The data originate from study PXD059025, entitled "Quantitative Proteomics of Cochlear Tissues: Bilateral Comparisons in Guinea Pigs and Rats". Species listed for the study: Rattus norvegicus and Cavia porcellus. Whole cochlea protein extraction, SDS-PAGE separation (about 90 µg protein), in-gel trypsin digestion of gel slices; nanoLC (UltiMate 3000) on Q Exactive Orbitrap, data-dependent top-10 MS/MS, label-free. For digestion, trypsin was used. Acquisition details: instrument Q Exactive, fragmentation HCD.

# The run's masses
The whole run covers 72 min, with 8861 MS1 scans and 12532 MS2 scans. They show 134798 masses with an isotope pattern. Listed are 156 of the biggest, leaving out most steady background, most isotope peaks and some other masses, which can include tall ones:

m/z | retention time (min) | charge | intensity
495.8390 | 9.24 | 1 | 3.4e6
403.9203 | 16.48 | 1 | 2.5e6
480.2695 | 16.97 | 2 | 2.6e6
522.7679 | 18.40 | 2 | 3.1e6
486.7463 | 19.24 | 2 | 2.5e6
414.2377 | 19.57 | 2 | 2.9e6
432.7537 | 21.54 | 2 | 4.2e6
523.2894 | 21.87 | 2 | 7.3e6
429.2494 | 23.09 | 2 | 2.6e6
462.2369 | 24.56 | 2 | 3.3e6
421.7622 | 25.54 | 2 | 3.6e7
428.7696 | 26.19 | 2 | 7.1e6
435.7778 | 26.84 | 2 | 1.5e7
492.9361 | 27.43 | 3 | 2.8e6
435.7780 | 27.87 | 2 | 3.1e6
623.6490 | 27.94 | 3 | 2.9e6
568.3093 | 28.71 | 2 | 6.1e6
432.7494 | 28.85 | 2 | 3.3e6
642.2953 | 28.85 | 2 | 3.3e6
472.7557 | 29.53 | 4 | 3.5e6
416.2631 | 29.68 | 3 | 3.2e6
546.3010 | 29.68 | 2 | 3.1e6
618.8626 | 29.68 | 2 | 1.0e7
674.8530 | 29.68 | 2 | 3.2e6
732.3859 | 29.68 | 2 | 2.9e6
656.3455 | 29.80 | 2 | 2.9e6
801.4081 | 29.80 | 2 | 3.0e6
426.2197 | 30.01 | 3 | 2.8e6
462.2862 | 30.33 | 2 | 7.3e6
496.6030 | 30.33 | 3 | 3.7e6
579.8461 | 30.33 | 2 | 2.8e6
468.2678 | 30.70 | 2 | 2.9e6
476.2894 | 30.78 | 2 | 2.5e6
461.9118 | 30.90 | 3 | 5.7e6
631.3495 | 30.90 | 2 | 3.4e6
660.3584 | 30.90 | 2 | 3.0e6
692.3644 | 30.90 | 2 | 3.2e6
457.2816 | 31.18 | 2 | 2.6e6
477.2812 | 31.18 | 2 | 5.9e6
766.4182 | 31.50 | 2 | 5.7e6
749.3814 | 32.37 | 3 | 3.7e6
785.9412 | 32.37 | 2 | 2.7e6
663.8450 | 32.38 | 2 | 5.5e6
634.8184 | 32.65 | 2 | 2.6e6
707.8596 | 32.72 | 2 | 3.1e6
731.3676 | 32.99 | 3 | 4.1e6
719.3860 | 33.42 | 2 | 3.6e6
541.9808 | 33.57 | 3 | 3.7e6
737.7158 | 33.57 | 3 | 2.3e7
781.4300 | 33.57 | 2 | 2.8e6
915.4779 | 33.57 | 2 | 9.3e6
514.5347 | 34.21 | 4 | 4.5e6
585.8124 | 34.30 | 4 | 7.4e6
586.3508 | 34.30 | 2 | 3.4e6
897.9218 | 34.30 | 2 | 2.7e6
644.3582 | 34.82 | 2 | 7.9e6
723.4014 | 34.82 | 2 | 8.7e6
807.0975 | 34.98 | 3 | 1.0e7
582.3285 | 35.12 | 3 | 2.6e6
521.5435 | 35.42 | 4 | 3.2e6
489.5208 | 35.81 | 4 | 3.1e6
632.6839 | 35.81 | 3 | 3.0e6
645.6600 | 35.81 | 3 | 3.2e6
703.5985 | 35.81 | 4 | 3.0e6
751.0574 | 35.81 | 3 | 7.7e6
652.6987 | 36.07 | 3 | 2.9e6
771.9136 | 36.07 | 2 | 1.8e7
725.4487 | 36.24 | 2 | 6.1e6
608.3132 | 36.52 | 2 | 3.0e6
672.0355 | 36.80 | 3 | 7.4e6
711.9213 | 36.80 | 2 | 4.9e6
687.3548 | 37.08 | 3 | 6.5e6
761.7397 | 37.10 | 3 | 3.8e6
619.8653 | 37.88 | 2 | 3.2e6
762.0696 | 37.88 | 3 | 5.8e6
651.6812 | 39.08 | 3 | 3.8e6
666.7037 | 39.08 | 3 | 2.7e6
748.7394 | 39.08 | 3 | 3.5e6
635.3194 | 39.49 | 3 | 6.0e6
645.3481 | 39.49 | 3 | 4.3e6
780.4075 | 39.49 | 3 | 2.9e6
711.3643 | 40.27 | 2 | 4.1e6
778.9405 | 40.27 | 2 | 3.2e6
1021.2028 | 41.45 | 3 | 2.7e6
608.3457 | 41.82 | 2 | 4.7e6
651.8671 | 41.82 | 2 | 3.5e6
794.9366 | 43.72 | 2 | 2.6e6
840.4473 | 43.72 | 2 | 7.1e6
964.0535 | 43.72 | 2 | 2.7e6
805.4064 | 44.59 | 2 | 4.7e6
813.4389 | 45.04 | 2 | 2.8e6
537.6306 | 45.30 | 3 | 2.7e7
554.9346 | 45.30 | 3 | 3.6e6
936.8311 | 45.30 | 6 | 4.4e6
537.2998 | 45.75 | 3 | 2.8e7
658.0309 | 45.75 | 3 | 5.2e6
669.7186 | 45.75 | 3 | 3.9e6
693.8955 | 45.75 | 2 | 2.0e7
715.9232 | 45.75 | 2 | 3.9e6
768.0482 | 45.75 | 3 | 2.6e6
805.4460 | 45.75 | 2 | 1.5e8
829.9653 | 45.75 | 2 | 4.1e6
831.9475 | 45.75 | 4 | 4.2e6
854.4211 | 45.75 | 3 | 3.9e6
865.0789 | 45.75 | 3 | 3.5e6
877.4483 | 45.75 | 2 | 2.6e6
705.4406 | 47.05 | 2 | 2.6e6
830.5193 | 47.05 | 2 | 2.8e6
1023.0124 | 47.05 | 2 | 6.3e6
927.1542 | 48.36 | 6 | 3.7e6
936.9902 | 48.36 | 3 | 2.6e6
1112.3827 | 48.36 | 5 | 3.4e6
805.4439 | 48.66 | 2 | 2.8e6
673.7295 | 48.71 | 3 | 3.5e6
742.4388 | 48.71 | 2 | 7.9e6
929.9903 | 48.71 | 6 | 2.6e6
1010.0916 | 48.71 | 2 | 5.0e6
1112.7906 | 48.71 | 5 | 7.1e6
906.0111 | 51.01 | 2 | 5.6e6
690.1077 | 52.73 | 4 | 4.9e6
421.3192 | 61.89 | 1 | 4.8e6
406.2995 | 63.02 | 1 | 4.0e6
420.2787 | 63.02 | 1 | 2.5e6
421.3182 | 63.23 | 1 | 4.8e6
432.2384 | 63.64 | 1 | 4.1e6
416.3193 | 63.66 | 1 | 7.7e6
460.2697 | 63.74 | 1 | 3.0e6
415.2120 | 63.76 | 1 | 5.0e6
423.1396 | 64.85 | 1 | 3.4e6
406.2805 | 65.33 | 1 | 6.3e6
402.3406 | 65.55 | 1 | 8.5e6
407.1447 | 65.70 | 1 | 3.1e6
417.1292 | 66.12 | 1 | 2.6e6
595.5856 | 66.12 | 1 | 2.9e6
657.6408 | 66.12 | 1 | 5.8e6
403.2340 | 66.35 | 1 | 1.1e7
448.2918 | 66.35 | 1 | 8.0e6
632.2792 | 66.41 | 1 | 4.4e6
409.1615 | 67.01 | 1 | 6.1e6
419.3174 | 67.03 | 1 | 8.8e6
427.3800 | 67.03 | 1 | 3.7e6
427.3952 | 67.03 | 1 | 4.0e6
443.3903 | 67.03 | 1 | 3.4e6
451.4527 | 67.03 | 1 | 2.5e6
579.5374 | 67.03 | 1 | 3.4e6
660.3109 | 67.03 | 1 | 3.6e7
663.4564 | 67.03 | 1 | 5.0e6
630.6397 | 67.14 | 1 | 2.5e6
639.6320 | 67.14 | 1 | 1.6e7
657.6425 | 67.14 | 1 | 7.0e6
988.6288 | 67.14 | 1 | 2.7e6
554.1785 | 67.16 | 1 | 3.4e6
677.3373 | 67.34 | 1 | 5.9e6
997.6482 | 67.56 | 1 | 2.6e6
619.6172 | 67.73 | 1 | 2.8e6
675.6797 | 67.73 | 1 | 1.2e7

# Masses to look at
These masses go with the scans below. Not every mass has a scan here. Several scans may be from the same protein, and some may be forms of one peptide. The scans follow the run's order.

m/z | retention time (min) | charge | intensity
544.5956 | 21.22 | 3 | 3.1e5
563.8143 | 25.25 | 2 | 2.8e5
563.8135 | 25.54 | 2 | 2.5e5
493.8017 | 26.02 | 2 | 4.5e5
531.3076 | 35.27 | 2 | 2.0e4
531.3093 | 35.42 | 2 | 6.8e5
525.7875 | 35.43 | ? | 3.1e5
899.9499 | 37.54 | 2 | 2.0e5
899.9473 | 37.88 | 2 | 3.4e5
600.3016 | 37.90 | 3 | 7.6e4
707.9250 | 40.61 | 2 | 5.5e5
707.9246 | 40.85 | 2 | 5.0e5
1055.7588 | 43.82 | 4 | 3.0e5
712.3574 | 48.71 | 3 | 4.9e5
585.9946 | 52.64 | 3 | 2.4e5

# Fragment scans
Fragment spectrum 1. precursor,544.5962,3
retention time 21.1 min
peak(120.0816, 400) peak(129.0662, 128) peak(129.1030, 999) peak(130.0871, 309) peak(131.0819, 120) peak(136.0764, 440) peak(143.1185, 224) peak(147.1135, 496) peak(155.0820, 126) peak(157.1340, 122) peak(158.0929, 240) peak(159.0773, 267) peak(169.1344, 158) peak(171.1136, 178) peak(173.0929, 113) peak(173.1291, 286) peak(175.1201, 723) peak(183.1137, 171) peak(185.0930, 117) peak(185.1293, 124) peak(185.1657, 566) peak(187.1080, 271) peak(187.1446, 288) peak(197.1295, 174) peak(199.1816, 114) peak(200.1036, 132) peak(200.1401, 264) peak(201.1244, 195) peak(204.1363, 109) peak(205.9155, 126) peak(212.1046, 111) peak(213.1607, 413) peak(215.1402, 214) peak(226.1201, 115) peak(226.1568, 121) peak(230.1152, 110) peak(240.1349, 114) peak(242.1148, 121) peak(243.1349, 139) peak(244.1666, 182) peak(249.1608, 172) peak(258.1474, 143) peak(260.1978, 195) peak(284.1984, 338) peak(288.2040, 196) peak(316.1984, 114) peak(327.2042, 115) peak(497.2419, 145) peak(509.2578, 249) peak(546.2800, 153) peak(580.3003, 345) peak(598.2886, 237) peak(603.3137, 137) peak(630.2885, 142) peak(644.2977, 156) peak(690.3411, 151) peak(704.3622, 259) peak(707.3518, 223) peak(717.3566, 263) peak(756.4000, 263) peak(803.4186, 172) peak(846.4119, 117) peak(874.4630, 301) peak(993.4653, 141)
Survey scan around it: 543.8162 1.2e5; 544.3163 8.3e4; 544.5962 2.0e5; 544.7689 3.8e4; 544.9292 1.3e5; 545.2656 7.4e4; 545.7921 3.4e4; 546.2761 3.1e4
Putative peptide: unidentified

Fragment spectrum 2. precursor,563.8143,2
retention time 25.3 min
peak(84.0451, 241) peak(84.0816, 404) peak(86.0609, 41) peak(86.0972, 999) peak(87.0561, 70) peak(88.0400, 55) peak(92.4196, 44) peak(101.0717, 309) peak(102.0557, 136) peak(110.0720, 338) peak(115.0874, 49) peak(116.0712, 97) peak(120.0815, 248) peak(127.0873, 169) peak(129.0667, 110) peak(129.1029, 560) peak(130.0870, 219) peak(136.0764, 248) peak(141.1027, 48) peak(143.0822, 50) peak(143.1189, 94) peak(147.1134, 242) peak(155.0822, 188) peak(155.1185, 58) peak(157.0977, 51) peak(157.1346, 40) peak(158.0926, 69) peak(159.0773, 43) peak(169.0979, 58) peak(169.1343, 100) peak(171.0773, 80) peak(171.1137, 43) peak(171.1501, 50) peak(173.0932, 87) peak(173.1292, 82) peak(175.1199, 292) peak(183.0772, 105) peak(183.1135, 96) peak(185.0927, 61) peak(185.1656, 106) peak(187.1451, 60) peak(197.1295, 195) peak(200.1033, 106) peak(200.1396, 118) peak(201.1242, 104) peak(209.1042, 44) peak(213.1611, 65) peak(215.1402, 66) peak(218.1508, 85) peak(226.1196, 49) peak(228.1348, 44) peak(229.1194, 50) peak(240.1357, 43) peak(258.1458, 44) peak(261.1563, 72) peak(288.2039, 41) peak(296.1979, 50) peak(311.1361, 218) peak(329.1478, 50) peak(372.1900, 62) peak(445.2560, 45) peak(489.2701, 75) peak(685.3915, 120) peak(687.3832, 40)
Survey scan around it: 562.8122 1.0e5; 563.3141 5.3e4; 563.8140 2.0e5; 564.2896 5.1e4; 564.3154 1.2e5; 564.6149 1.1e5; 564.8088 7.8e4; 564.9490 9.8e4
Putative peptide: EAQLPVVENK (prob. 0.98)
Source protein: Plasminogen (PLG, H0VJK2)
Fragment assignments:
* 84.0451 = Imm-E-18
* 84.0816 = Imm-K-17
* 86.0972 = Imm-L/I
* 87.0561 = Imm-N
* 101.0717 = Imm-Q
* 102.0557 = a1
* 129.1029 = y1-18
* 130.0870 = y1-17
* 147.1134 = y1
* 173.0932 = a2
* 183.0772 = b2-18
* 261.1563 = y2
* 296.1979 = int(PVV)
* 311.1361 = b3-18
* 329.1478 = b3
* 372.1900 = y3-18
* 489.2701 = y4
* 685.3915 = y6

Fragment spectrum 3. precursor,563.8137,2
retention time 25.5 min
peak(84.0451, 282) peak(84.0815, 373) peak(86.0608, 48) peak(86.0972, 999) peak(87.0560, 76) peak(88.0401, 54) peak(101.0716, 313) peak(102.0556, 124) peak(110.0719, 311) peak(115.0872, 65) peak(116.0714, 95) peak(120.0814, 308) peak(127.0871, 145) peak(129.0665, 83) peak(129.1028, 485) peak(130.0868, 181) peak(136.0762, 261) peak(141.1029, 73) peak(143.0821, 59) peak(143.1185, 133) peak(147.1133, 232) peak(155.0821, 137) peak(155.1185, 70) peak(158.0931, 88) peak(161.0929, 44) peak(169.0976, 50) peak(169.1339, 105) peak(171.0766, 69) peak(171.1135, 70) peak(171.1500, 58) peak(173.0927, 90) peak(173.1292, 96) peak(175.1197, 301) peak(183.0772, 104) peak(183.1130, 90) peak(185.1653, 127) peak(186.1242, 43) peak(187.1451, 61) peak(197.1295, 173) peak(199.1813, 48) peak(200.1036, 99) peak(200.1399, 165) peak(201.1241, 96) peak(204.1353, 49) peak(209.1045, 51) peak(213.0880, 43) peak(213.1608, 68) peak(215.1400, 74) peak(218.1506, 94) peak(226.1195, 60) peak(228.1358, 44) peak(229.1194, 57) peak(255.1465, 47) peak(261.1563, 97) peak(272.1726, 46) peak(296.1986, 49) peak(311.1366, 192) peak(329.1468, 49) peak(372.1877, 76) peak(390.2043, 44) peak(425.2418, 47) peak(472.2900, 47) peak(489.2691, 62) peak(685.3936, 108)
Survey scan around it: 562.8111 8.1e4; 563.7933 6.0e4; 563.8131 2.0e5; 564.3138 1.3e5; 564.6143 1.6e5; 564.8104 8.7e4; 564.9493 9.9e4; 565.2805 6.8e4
Same precursor as scan 2 and at about the same time. Recurring here: scan 2's b3, y1, y2, y4 and y6.
Putative peptide: EAQLPVVENK (prob. 0.99)
Source protein: Plasminogen (PLG, H0VJK2)
Fragment assignments:
* 84.0451 = Imm-E-18
* 84.0815 = Imm-K-17
* 86.0972 = Imm-L/I
* 87.0560 = Imm-N
* 101.0716 = Imm-Q
* 102.0556 = a1
* 129.1028 = y1-18
* 130.0868 = y1-17
* 147.1133 = y1
* 173.0927 = a2
* 183.0772 = b2-18
* 261.1563 = y2
* 296.1986 = int(PVV)
* 311.1366 = b3-18
* 329.1468 = b3
* 372.1877 = y3-18
* 390.2043 = y3
* 425.2418 = int(PVVE)
* 489.2691 = y4
* 685.3936 = y6

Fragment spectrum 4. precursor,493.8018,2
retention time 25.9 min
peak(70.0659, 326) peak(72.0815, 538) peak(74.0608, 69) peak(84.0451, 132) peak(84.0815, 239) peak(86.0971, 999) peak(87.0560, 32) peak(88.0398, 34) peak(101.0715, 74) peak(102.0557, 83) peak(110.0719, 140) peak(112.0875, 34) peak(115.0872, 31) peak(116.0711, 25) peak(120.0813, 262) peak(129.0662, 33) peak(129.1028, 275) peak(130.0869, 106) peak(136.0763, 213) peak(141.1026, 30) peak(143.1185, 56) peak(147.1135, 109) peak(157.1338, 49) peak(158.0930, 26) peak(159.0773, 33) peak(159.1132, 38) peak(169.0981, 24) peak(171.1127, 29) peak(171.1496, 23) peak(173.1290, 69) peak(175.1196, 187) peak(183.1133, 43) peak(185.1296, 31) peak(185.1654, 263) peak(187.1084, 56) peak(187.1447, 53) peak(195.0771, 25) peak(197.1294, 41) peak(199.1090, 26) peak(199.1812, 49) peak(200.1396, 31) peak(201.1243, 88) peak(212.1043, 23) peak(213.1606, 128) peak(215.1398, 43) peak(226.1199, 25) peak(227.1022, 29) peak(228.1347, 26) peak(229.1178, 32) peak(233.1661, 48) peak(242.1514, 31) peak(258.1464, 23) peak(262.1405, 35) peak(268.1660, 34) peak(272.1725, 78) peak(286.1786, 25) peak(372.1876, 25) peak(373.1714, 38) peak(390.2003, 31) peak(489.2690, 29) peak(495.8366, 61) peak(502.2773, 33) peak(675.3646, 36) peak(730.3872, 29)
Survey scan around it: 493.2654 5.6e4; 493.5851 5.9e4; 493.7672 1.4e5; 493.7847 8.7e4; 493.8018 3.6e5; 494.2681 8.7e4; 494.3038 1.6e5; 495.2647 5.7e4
Putative peptide: VLVSVVQDK (prob. 0.99)
Source protein: Complement factor B (CFB, H0VUK8)
Fragment assignments:
* 72.0815 = Imm-V
* 84.0451 = Imm-Q-17
* 84.0815 = Imm-K-17
* 86.0971 = Imm-L/I
* 88.0398 = Imm-D
* 101.0715 = Imm-Q
* 129.1028 = y1-18
* 130.0869 = y1-17
* 147.1135 = y1
* 185.1654 = a2
* 213.1606 = b2
* 262.1405 = y2
* 268.1660 = int(VSV-18)
* 286.1786 = int(VSV)
* 372.1876 = y3-18
* 373.1714 = y3-17
* 390.2003 = y3
* 489.2690 = y4
* 675.3646 = y6

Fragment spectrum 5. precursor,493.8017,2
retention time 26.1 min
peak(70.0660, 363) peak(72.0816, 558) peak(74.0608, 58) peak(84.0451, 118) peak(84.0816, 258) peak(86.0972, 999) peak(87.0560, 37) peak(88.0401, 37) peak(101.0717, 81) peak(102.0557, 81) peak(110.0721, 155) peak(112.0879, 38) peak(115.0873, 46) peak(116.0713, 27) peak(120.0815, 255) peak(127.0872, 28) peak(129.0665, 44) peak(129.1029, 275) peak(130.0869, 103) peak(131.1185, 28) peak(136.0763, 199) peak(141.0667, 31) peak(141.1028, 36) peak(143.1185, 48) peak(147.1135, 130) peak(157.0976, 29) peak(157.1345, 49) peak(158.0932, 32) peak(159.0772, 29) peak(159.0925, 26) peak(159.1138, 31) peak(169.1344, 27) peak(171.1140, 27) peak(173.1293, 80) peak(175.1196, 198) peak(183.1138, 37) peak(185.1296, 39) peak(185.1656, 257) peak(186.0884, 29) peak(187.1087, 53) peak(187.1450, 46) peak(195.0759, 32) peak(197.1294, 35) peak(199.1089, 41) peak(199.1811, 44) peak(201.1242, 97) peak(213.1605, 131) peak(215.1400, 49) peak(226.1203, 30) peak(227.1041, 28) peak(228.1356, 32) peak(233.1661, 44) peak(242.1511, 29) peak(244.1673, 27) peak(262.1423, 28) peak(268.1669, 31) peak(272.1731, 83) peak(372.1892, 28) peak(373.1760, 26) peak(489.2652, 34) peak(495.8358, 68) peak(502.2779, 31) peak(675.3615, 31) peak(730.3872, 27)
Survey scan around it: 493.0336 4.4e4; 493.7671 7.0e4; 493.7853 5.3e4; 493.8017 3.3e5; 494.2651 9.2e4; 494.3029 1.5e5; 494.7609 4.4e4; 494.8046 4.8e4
The same precursor as scan 4 and at about the same time. Recurring here: scan 4's b2, y1, y2, y4 and y6.
Putative peptide: VLVSVVQDK (prob. 0.99)
Source protein: Complement factor B (CFB, H0VUK8)
Fragment assignments:
* 72.0816 = Imm-V
* 84.0451 = Imm-Q-17
* 84.0816 = Imm-K-17
* 86.0972 = Imm-L/I
* 88.0401 = Imm-D
* 101.0717 = Imm-Q
* 129.1029 = y1-18
* 130.0869 = y1-17
* 147.1135 = y1
* 185.1656 = a2
* 213.1605 = b2
* 262.1423 = y2
* 372.1892 = y3-18
* 373.1760 = y3-17
* 489.2652 = y4
* 675.3615 = y6

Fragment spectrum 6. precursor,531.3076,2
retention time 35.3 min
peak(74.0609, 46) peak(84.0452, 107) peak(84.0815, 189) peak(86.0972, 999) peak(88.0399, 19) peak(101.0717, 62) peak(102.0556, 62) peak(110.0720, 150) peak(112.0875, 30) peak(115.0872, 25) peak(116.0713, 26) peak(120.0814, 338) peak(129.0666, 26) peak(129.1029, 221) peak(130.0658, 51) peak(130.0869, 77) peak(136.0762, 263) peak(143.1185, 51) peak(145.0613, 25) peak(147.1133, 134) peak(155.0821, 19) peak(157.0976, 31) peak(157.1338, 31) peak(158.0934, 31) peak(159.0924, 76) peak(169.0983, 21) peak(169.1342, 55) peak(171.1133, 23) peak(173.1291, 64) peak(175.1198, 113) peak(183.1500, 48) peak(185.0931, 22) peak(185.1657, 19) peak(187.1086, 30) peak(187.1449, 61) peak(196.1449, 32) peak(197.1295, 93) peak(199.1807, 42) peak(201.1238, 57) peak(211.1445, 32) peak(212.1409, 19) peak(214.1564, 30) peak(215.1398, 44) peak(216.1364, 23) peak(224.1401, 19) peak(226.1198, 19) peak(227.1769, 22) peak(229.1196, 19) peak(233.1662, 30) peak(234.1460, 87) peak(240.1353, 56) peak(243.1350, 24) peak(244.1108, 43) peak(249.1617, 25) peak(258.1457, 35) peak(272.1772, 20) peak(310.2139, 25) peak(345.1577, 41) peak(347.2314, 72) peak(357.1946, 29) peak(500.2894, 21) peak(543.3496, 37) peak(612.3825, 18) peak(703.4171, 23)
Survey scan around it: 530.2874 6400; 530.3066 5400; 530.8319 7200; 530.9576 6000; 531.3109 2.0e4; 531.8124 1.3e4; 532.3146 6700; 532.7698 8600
Putative peptide: GSLTGWILSK (prob. 0.99)
Source protein: Calnexin (CANX, H0V0G1)
Fragment assignments:
* 74.0609 = Imm-T
* 84.0815 = Imm-K-17
* 86.0972 = Imm-L/I
* 129.1029 = y1-18
* 130.0869 = y1-17
* 145.0613 = b2
* 147.1133 = y1
* 159.0924 = Imm-W
* 216.1364 = y2-18
* 234.1460 = y2
* 240.1353 = b3-18
* 258.1457 = b3
* 345.1577 = int(TGW)
* 347.2314 = y3
* 357.1946 = int(GWI)
* 500.2894 = int(WILS)
* 703.4171 = y6

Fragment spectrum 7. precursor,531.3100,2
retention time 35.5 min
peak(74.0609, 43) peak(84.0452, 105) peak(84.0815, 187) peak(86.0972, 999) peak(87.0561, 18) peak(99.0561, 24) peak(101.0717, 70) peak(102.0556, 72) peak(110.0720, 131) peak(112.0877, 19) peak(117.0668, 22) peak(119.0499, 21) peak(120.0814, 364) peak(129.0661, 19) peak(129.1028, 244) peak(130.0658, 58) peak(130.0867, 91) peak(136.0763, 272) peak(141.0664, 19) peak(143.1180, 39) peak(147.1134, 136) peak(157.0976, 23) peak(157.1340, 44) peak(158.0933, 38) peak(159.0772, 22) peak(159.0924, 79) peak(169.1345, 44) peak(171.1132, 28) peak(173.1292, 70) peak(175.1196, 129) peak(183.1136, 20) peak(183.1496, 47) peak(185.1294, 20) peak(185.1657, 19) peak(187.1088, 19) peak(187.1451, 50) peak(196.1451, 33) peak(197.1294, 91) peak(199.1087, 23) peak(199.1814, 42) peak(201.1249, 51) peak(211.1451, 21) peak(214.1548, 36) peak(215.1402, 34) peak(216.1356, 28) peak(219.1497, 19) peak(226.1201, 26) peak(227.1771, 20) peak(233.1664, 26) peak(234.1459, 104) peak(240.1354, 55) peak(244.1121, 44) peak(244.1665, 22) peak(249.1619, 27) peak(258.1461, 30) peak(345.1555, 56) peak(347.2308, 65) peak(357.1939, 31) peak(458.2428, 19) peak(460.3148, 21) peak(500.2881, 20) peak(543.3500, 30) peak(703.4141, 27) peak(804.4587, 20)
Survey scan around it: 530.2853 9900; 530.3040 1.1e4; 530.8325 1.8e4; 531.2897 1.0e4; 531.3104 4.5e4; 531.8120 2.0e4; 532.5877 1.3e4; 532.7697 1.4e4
Same precursor as scan 6 and at about the same time. Recurring here: that scan's b3, y1, y2, y3 and y6.
Putative peptide: GSLTGWILSK (prob. 0.99)
Source protein: Calnexin (CANX, H0V0G1)
Fragment assignments:
* 74.0609 = Imm-T
* 84.0815 = Imm-K-17
* 86.0972 = Imm-L/I
* 117.0668 = a2
* 129.1028 = y1-18
* 130.0867 = y1-17
* 147.1134 = y1
* 159.0924 = Imm-W
* 216.1356 = y2-18
* 234.1459 = y2
* 240.1354 = b3-18
* 258.1461 = b3
* 345.1555 = int(TGW)
* 347.2308 = y3
* 357.1939 = int(GWI)
* 458.2428 = int(LTGW)
* 460.3148 = y4
* 500.2881 = int(WILS)
* 703.4141 = y6
* 804.4587 = y7

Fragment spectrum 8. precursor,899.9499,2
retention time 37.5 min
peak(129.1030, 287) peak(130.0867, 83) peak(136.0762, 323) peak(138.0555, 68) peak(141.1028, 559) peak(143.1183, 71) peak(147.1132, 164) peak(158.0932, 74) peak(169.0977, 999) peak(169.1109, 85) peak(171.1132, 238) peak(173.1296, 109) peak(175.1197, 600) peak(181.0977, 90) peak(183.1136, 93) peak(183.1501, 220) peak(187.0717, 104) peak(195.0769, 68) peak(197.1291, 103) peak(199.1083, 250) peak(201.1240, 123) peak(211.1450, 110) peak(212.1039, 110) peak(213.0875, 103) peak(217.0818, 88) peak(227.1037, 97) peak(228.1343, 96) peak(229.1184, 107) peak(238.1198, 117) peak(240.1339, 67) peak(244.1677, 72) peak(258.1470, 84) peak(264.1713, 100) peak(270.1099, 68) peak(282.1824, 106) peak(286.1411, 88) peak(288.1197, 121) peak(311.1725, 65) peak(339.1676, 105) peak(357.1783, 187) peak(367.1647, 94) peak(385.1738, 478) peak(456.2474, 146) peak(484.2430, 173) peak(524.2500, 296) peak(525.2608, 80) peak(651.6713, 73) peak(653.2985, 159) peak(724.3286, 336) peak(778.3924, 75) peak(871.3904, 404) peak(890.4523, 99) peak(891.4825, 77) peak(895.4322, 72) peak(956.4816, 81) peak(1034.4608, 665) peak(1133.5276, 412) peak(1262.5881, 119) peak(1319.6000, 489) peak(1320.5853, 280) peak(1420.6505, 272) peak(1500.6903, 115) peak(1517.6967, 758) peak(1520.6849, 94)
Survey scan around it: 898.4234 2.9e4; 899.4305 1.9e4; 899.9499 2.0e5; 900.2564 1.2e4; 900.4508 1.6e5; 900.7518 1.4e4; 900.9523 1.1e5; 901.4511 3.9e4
Putative peptide: APIPTGEVYFAESFDR (prob. 0.99)
Source protein: Calnexin (CANX, H0V0G1)
Fragment assignments:
* 136.0762 = Imm-Y
* 141.1028 = a2
* 158.0932 = y1-17
* 169.0977 = b2
* 171.1132 = int(PT-28)
* 175.1197 = y1
* 181.0977 = int(PT-18)
* 183.1501 = int(PI-28)
* 187.0717 = int(GE)
* 199.1083 = int(PT)
* 201.1240 = int(EV-28)
* 211.1450 = int(PI)
* 217.0818 = int(ES)
* 229.1184 = int(EV)
* 264.1713 = b3-18
* 270.1099 = int(TGE-18)
* 282.1824 = b3
* 286.1411 = int(GEV)
* 288.1197 = int(TGE)
* 385.1738 = int(PTGE)
* 484.2430 = int(PTGEV)
* 524.2500 = y4
* 653.2985 = y5
* 724.3286 = y6
* 871.3904 = y7
* 1034.4608 = y8
* 1133.5276 = y9
* 1262.5881 = y10
* 1319.6000 = y11
* 1420.6505 = y12
* 1500.6903 = y13-17
* 1517.6967 = y13

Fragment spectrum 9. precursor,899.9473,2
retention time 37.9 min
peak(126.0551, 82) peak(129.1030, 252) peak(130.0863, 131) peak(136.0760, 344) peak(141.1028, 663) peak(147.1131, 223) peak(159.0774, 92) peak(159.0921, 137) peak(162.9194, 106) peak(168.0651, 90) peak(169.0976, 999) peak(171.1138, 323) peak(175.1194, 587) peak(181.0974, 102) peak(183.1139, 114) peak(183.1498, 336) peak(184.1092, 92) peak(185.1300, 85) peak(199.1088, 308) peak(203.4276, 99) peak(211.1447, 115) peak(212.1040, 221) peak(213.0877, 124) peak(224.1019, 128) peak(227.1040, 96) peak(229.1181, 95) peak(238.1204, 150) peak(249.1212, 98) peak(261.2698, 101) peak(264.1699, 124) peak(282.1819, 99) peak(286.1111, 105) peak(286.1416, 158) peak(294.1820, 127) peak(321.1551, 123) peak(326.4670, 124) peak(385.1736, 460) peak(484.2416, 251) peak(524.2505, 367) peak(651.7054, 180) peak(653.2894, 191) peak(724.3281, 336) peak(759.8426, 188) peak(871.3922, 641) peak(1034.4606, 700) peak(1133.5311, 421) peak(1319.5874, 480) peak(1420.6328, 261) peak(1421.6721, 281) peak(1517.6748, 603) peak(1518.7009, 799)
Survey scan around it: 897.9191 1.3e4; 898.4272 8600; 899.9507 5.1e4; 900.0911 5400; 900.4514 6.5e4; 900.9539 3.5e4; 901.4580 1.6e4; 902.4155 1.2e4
The same precursor as scan 8 and at about the same time. Shared peaks include scan 8's y4, y5, y6, y7, y8, y9, y11 and y12.
Putative peptide: APIPTGEVYFAESFDR (prob. 0.99)
Source protein: Calnexin (CANX, H0V0G1)
Fragment assignments:
* 136.0760 = Imm-Y
* 141.1028 = a2
* 159.0774 = int(TG)
* 169.0976 = b2
* 171.1138 = int(PT-28)
* 175.1194 = y1
* 181.0974 = int(PT-18)
* 183.1498 = int(PI-28)
* 199.1088 = int(PT)
* 211.1447 = int(PI)
* 229.1181 = int(EV)
* 264.1699 = b3-18
* 282.1819 = b3
* 286.1416 = int(GEV)
* 385.1736 = int(PTGE)
* 484.2416 = int(PTGEV)
* 524.2505 = y4
* 653.2894 = y5
* 724.3281 = y6
* 871.3922 = y7
* 1034.4606 = y8
* 1133.5311 = y9
* 1319.5874 = y11
* 1420.6328 = y12

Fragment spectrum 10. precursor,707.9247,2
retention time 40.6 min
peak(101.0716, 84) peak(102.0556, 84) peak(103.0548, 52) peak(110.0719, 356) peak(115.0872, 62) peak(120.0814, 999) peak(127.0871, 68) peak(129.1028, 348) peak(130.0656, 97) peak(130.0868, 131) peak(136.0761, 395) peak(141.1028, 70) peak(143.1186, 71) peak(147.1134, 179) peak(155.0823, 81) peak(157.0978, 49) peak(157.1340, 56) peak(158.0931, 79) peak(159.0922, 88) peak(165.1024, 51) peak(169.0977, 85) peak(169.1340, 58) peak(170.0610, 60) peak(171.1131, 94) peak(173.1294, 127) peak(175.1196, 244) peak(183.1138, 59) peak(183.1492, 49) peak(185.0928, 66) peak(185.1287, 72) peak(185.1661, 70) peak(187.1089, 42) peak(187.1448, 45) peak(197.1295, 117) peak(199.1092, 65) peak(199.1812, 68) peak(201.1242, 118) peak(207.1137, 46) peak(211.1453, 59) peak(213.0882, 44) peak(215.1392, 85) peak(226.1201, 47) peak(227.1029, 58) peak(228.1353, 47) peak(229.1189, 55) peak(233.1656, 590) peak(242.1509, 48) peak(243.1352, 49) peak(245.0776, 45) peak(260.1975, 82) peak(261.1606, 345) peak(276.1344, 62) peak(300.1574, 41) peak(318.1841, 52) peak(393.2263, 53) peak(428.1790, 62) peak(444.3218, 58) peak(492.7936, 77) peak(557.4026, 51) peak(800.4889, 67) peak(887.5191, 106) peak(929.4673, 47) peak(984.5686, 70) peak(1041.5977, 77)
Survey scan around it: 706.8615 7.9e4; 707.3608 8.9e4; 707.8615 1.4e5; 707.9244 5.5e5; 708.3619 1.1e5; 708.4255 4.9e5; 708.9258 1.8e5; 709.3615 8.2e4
Putative peptide: LFLGPSGADIALLK (prob. 0.99)
Source protein: Plasminogen (PLG, H0VJK2)
Fragment assignments:
* 120.0814 = Imm-F
* 129.1028 = y1-18
* 130.0868 = y1-17
* 147.1134 = y1
* 233.1656 = a2
* 260.1975 = y2
* 261.1606 = b2
* 300.1574 = int(ADI)
* 318.1841 = int(FLG)
* 428.1790 = int(PSGAD)
* 444.3218 = y4
* 492.7936 = y10^2
* 557.4026 = y5
* 800.4889 = y8
* 887.5191 = y9
* 984.5686 = y10
* 1041.5977 = y11

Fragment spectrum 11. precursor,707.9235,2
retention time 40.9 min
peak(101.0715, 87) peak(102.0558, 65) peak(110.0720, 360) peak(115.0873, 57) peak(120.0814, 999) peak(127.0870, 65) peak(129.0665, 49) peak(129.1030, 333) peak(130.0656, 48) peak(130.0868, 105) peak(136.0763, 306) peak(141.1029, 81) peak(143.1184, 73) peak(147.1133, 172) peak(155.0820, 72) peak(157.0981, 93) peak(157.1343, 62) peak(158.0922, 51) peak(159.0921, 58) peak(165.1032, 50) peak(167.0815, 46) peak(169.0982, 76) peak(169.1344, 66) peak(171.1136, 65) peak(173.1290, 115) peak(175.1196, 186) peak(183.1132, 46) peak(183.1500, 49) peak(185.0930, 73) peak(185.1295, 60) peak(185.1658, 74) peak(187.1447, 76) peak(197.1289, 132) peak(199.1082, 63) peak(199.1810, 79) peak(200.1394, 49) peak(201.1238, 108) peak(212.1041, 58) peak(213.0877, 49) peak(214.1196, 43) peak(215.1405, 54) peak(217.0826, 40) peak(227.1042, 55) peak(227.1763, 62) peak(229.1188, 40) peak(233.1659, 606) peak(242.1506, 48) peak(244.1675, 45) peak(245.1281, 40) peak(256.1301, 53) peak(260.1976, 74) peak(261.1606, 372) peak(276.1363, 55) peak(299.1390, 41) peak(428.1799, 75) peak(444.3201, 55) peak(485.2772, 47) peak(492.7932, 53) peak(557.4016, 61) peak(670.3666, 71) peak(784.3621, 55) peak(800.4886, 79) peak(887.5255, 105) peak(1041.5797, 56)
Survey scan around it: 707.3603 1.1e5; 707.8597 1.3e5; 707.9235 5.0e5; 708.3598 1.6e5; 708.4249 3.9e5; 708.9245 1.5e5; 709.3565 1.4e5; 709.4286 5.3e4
Same precursor as scan 10 and at about the same time. Recurring here: that scan's b2, y1, y2, y4, y5, y8, y9 and y10^2.
Putative peptide: LFLGPSGADIALLK (prob. 0.99)
Source protein: Plasminogen (PLG, H0VJK2)
Fragment assignments:
* 120.0814 = Imm-F
* 129.1030 = y1-18
* 130.0868 = y1-17
* 147.1133 = y1
* 233.1659 = a2
* 260.1976 = y2
* 261.1606 = b2
* 428.1799 = int(PSGAD)
* 444.3201 = y4
* 492.7932 = y10^2
* 557.4016 = y5
* 800.4886 = y8
* 887.5255 = y9

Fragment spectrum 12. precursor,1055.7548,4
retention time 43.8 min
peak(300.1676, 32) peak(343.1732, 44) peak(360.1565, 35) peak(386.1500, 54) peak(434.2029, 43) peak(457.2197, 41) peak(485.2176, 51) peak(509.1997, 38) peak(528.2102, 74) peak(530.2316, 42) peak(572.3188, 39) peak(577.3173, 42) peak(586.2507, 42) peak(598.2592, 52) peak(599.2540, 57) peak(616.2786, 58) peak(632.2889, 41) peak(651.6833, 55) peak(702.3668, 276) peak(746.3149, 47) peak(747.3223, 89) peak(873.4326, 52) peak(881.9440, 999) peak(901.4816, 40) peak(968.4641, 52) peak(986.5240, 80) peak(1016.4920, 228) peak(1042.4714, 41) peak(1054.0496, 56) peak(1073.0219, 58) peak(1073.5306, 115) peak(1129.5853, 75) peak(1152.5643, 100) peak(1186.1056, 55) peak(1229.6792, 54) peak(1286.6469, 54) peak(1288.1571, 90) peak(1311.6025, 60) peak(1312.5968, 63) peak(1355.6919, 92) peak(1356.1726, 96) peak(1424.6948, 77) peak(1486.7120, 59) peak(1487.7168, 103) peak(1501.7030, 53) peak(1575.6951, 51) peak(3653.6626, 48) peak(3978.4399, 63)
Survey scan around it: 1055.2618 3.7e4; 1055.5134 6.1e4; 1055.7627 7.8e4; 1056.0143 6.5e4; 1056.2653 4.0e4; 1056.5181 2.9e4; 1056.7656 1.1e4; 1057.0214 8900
Putative peptide: SNTGGQAFPQC(cam)VFDHWQILPGDPFDSSSRPSQVVAETR picked at isotope +2 (prob. 0.40); alternatively SNTGGQAFPQC(cam)VFDHWQ(deam)ILPGDPFDSSSRPSQVVAETR picked at isotope +1 (prob. 0.25); alternatively SNTGGQAFPQ(deam)C(cam)VFDHWQILPGDPFDSSSRPSQVVAETR picked at isotope +1 (prob. 0.20); alternatively anything else (prob. 0.15)
A deamidated peptide is hard to tell from a heavier isotope of the unmodified one.
Source protein: Elongation factor 2 (EEF2, H0VTY8)
Fragment assignments for the leading candidate:
* 360.1565 = b4
* 386.1500 = int(PQC(cam))
* 485.2176 = int(PQC(cam)V)
* 528.2102 = b6-17
* 598.2592 = b7-18
* 599.2540 = b7-17
* 616.2786 = b7
* 632.2889 = int(PQC(cam)VF)
* 702.3668 = y13^2
* 746.3149 = b8-17
* 747.3223 = int(PQC(cam)VFD)
* 873.4326 = y16-17^2
* 881.9440 = y16^2
* 986.5240 = y9
* 1016.4920 = y19^2
* 1073.0219 = y20^2
* 1073.5306 = y20^2+i
* 1129.5853 = y21^2
* 1152.5643 = y30^3
* 1229.6792 = y11
* 1286.6469 = y23^2
* 1501.7030 = y14-17

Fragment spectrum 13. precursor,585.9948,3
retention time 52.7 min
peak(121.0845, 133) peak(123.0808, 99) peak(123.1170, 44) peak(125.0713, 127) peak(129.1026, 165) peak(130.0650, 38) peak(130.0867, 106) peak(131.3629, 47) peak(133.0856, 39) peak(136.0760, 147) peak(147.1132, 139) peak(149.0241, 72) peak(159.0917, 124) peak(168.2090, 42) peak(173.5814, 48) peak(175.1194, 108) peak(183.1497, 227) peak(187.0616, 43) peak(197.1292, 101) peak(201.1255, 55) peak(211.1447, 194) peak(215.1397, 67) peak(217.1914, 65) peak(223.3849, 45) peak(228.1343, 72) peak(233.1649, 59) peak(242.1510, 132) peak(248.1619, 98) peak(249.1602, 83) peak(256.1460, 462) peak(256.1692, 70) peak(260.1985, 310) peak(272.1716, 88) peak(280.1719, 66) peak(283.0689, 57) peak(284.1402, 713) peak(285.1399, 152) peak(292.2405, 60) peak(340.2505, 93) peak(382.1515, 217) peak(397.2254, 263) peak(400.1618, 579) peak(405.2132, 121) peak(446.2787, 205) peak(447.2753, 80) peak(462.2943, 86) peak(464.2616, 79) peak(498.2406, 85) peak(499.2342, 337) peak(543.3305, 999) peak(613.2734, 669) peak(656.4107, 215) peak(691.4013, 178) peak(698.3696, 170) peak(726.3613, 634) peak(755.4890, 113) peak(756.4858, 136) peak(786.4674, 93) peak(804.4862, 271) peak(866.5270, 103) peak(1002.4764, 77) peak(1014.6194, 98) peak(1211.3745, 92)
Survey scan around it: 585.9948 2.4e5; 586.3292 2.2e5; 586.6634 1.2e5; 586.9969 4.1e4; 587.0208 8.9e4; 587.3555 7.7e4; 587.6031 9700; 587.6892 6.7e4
Putative peptide: DFHVNLFQVLPWLK (prob. 0.99)
Source protein: Complement factor B (CFB, H0VUK8)
Fragment assignments:
* 129.1026 = y1-18
* 130.0867 = y1-17
* 147.1132 = y1
* 159.0917 = Imm-W
* 183.1497 = int(LP-28)
* 211.1447 = int(LP)
* 228.1343 = int(NL)
* 256.1460 = int(PW-28)
* 260.1985 = y2
* 272.1716 = y4^2
* 284.1402 = int(PW)
* 382.1515 = b3-18
* 397.2254 = int(LPW)
* 400.1618 = b3
* 446.2787 = y3
* 464.2616 = int(HVNL)
* 499.2342 = b4
* 543.3305 = y4
* 613.2734 = b5
* 656.4107 = y5
* 698.3696 = a6
* 726.3613 = b6
* 755.4890 = y6
* 866.5270 = y7-17

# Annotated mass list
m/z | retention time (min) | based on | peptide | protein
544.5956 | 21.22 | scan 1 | unknown | -
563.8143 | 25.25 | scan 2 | EAQLPVVENK | PLG
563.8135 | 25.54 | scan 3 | EAQLPVVENK | PLG
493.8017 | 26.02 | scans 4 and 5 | VLVSVVQDK | CFB
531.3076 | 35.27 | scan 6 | GSLTGWILSK | CANX
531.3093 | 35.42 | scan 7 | GSLTGWILSK | CANX
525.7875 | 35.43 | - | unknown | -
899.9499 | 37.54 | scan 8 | APIPTGEVYFAESFDR | CANX
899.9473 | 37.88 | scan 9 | APIPTGEVYFAESFDR | CANX
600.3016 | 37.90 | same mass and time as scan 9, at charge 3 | APIPTGEVYFAESFDR | CANX
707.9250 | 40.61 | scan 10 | LFLGPSGADIALLK | PLG
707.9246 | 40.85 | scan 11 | LFLGPSGADIALLK | PLG
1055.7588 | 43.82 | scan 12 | SNTGGQAFPQC(cam)VFDHWQILPGDPFDSSSRPSQVVAETR picked at isotope +2 (uncertain) | EEF2
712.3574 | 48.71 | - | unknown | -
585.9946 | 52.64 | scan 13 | DFHVNLFQVLPWLK | CFB

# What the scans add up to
- Scans 2, 3, 10 and 11: 2 peptides of Plasminogen (PLG, H0VJK2). These scans cover residues 657-670 and 718-727 of its 810 residues.
- Scans 4, 5 and 13: 2 peptides of Complement factor B (CFB, H0VUK8). These scans cover residues 322-330 and 742-755 of its 766 residues.
- Scans 6, 7, 8 and 9: 2 peptides of Calnexin (CANX, H0V0G1). These scans cover residues 64-89 of its 593 residues.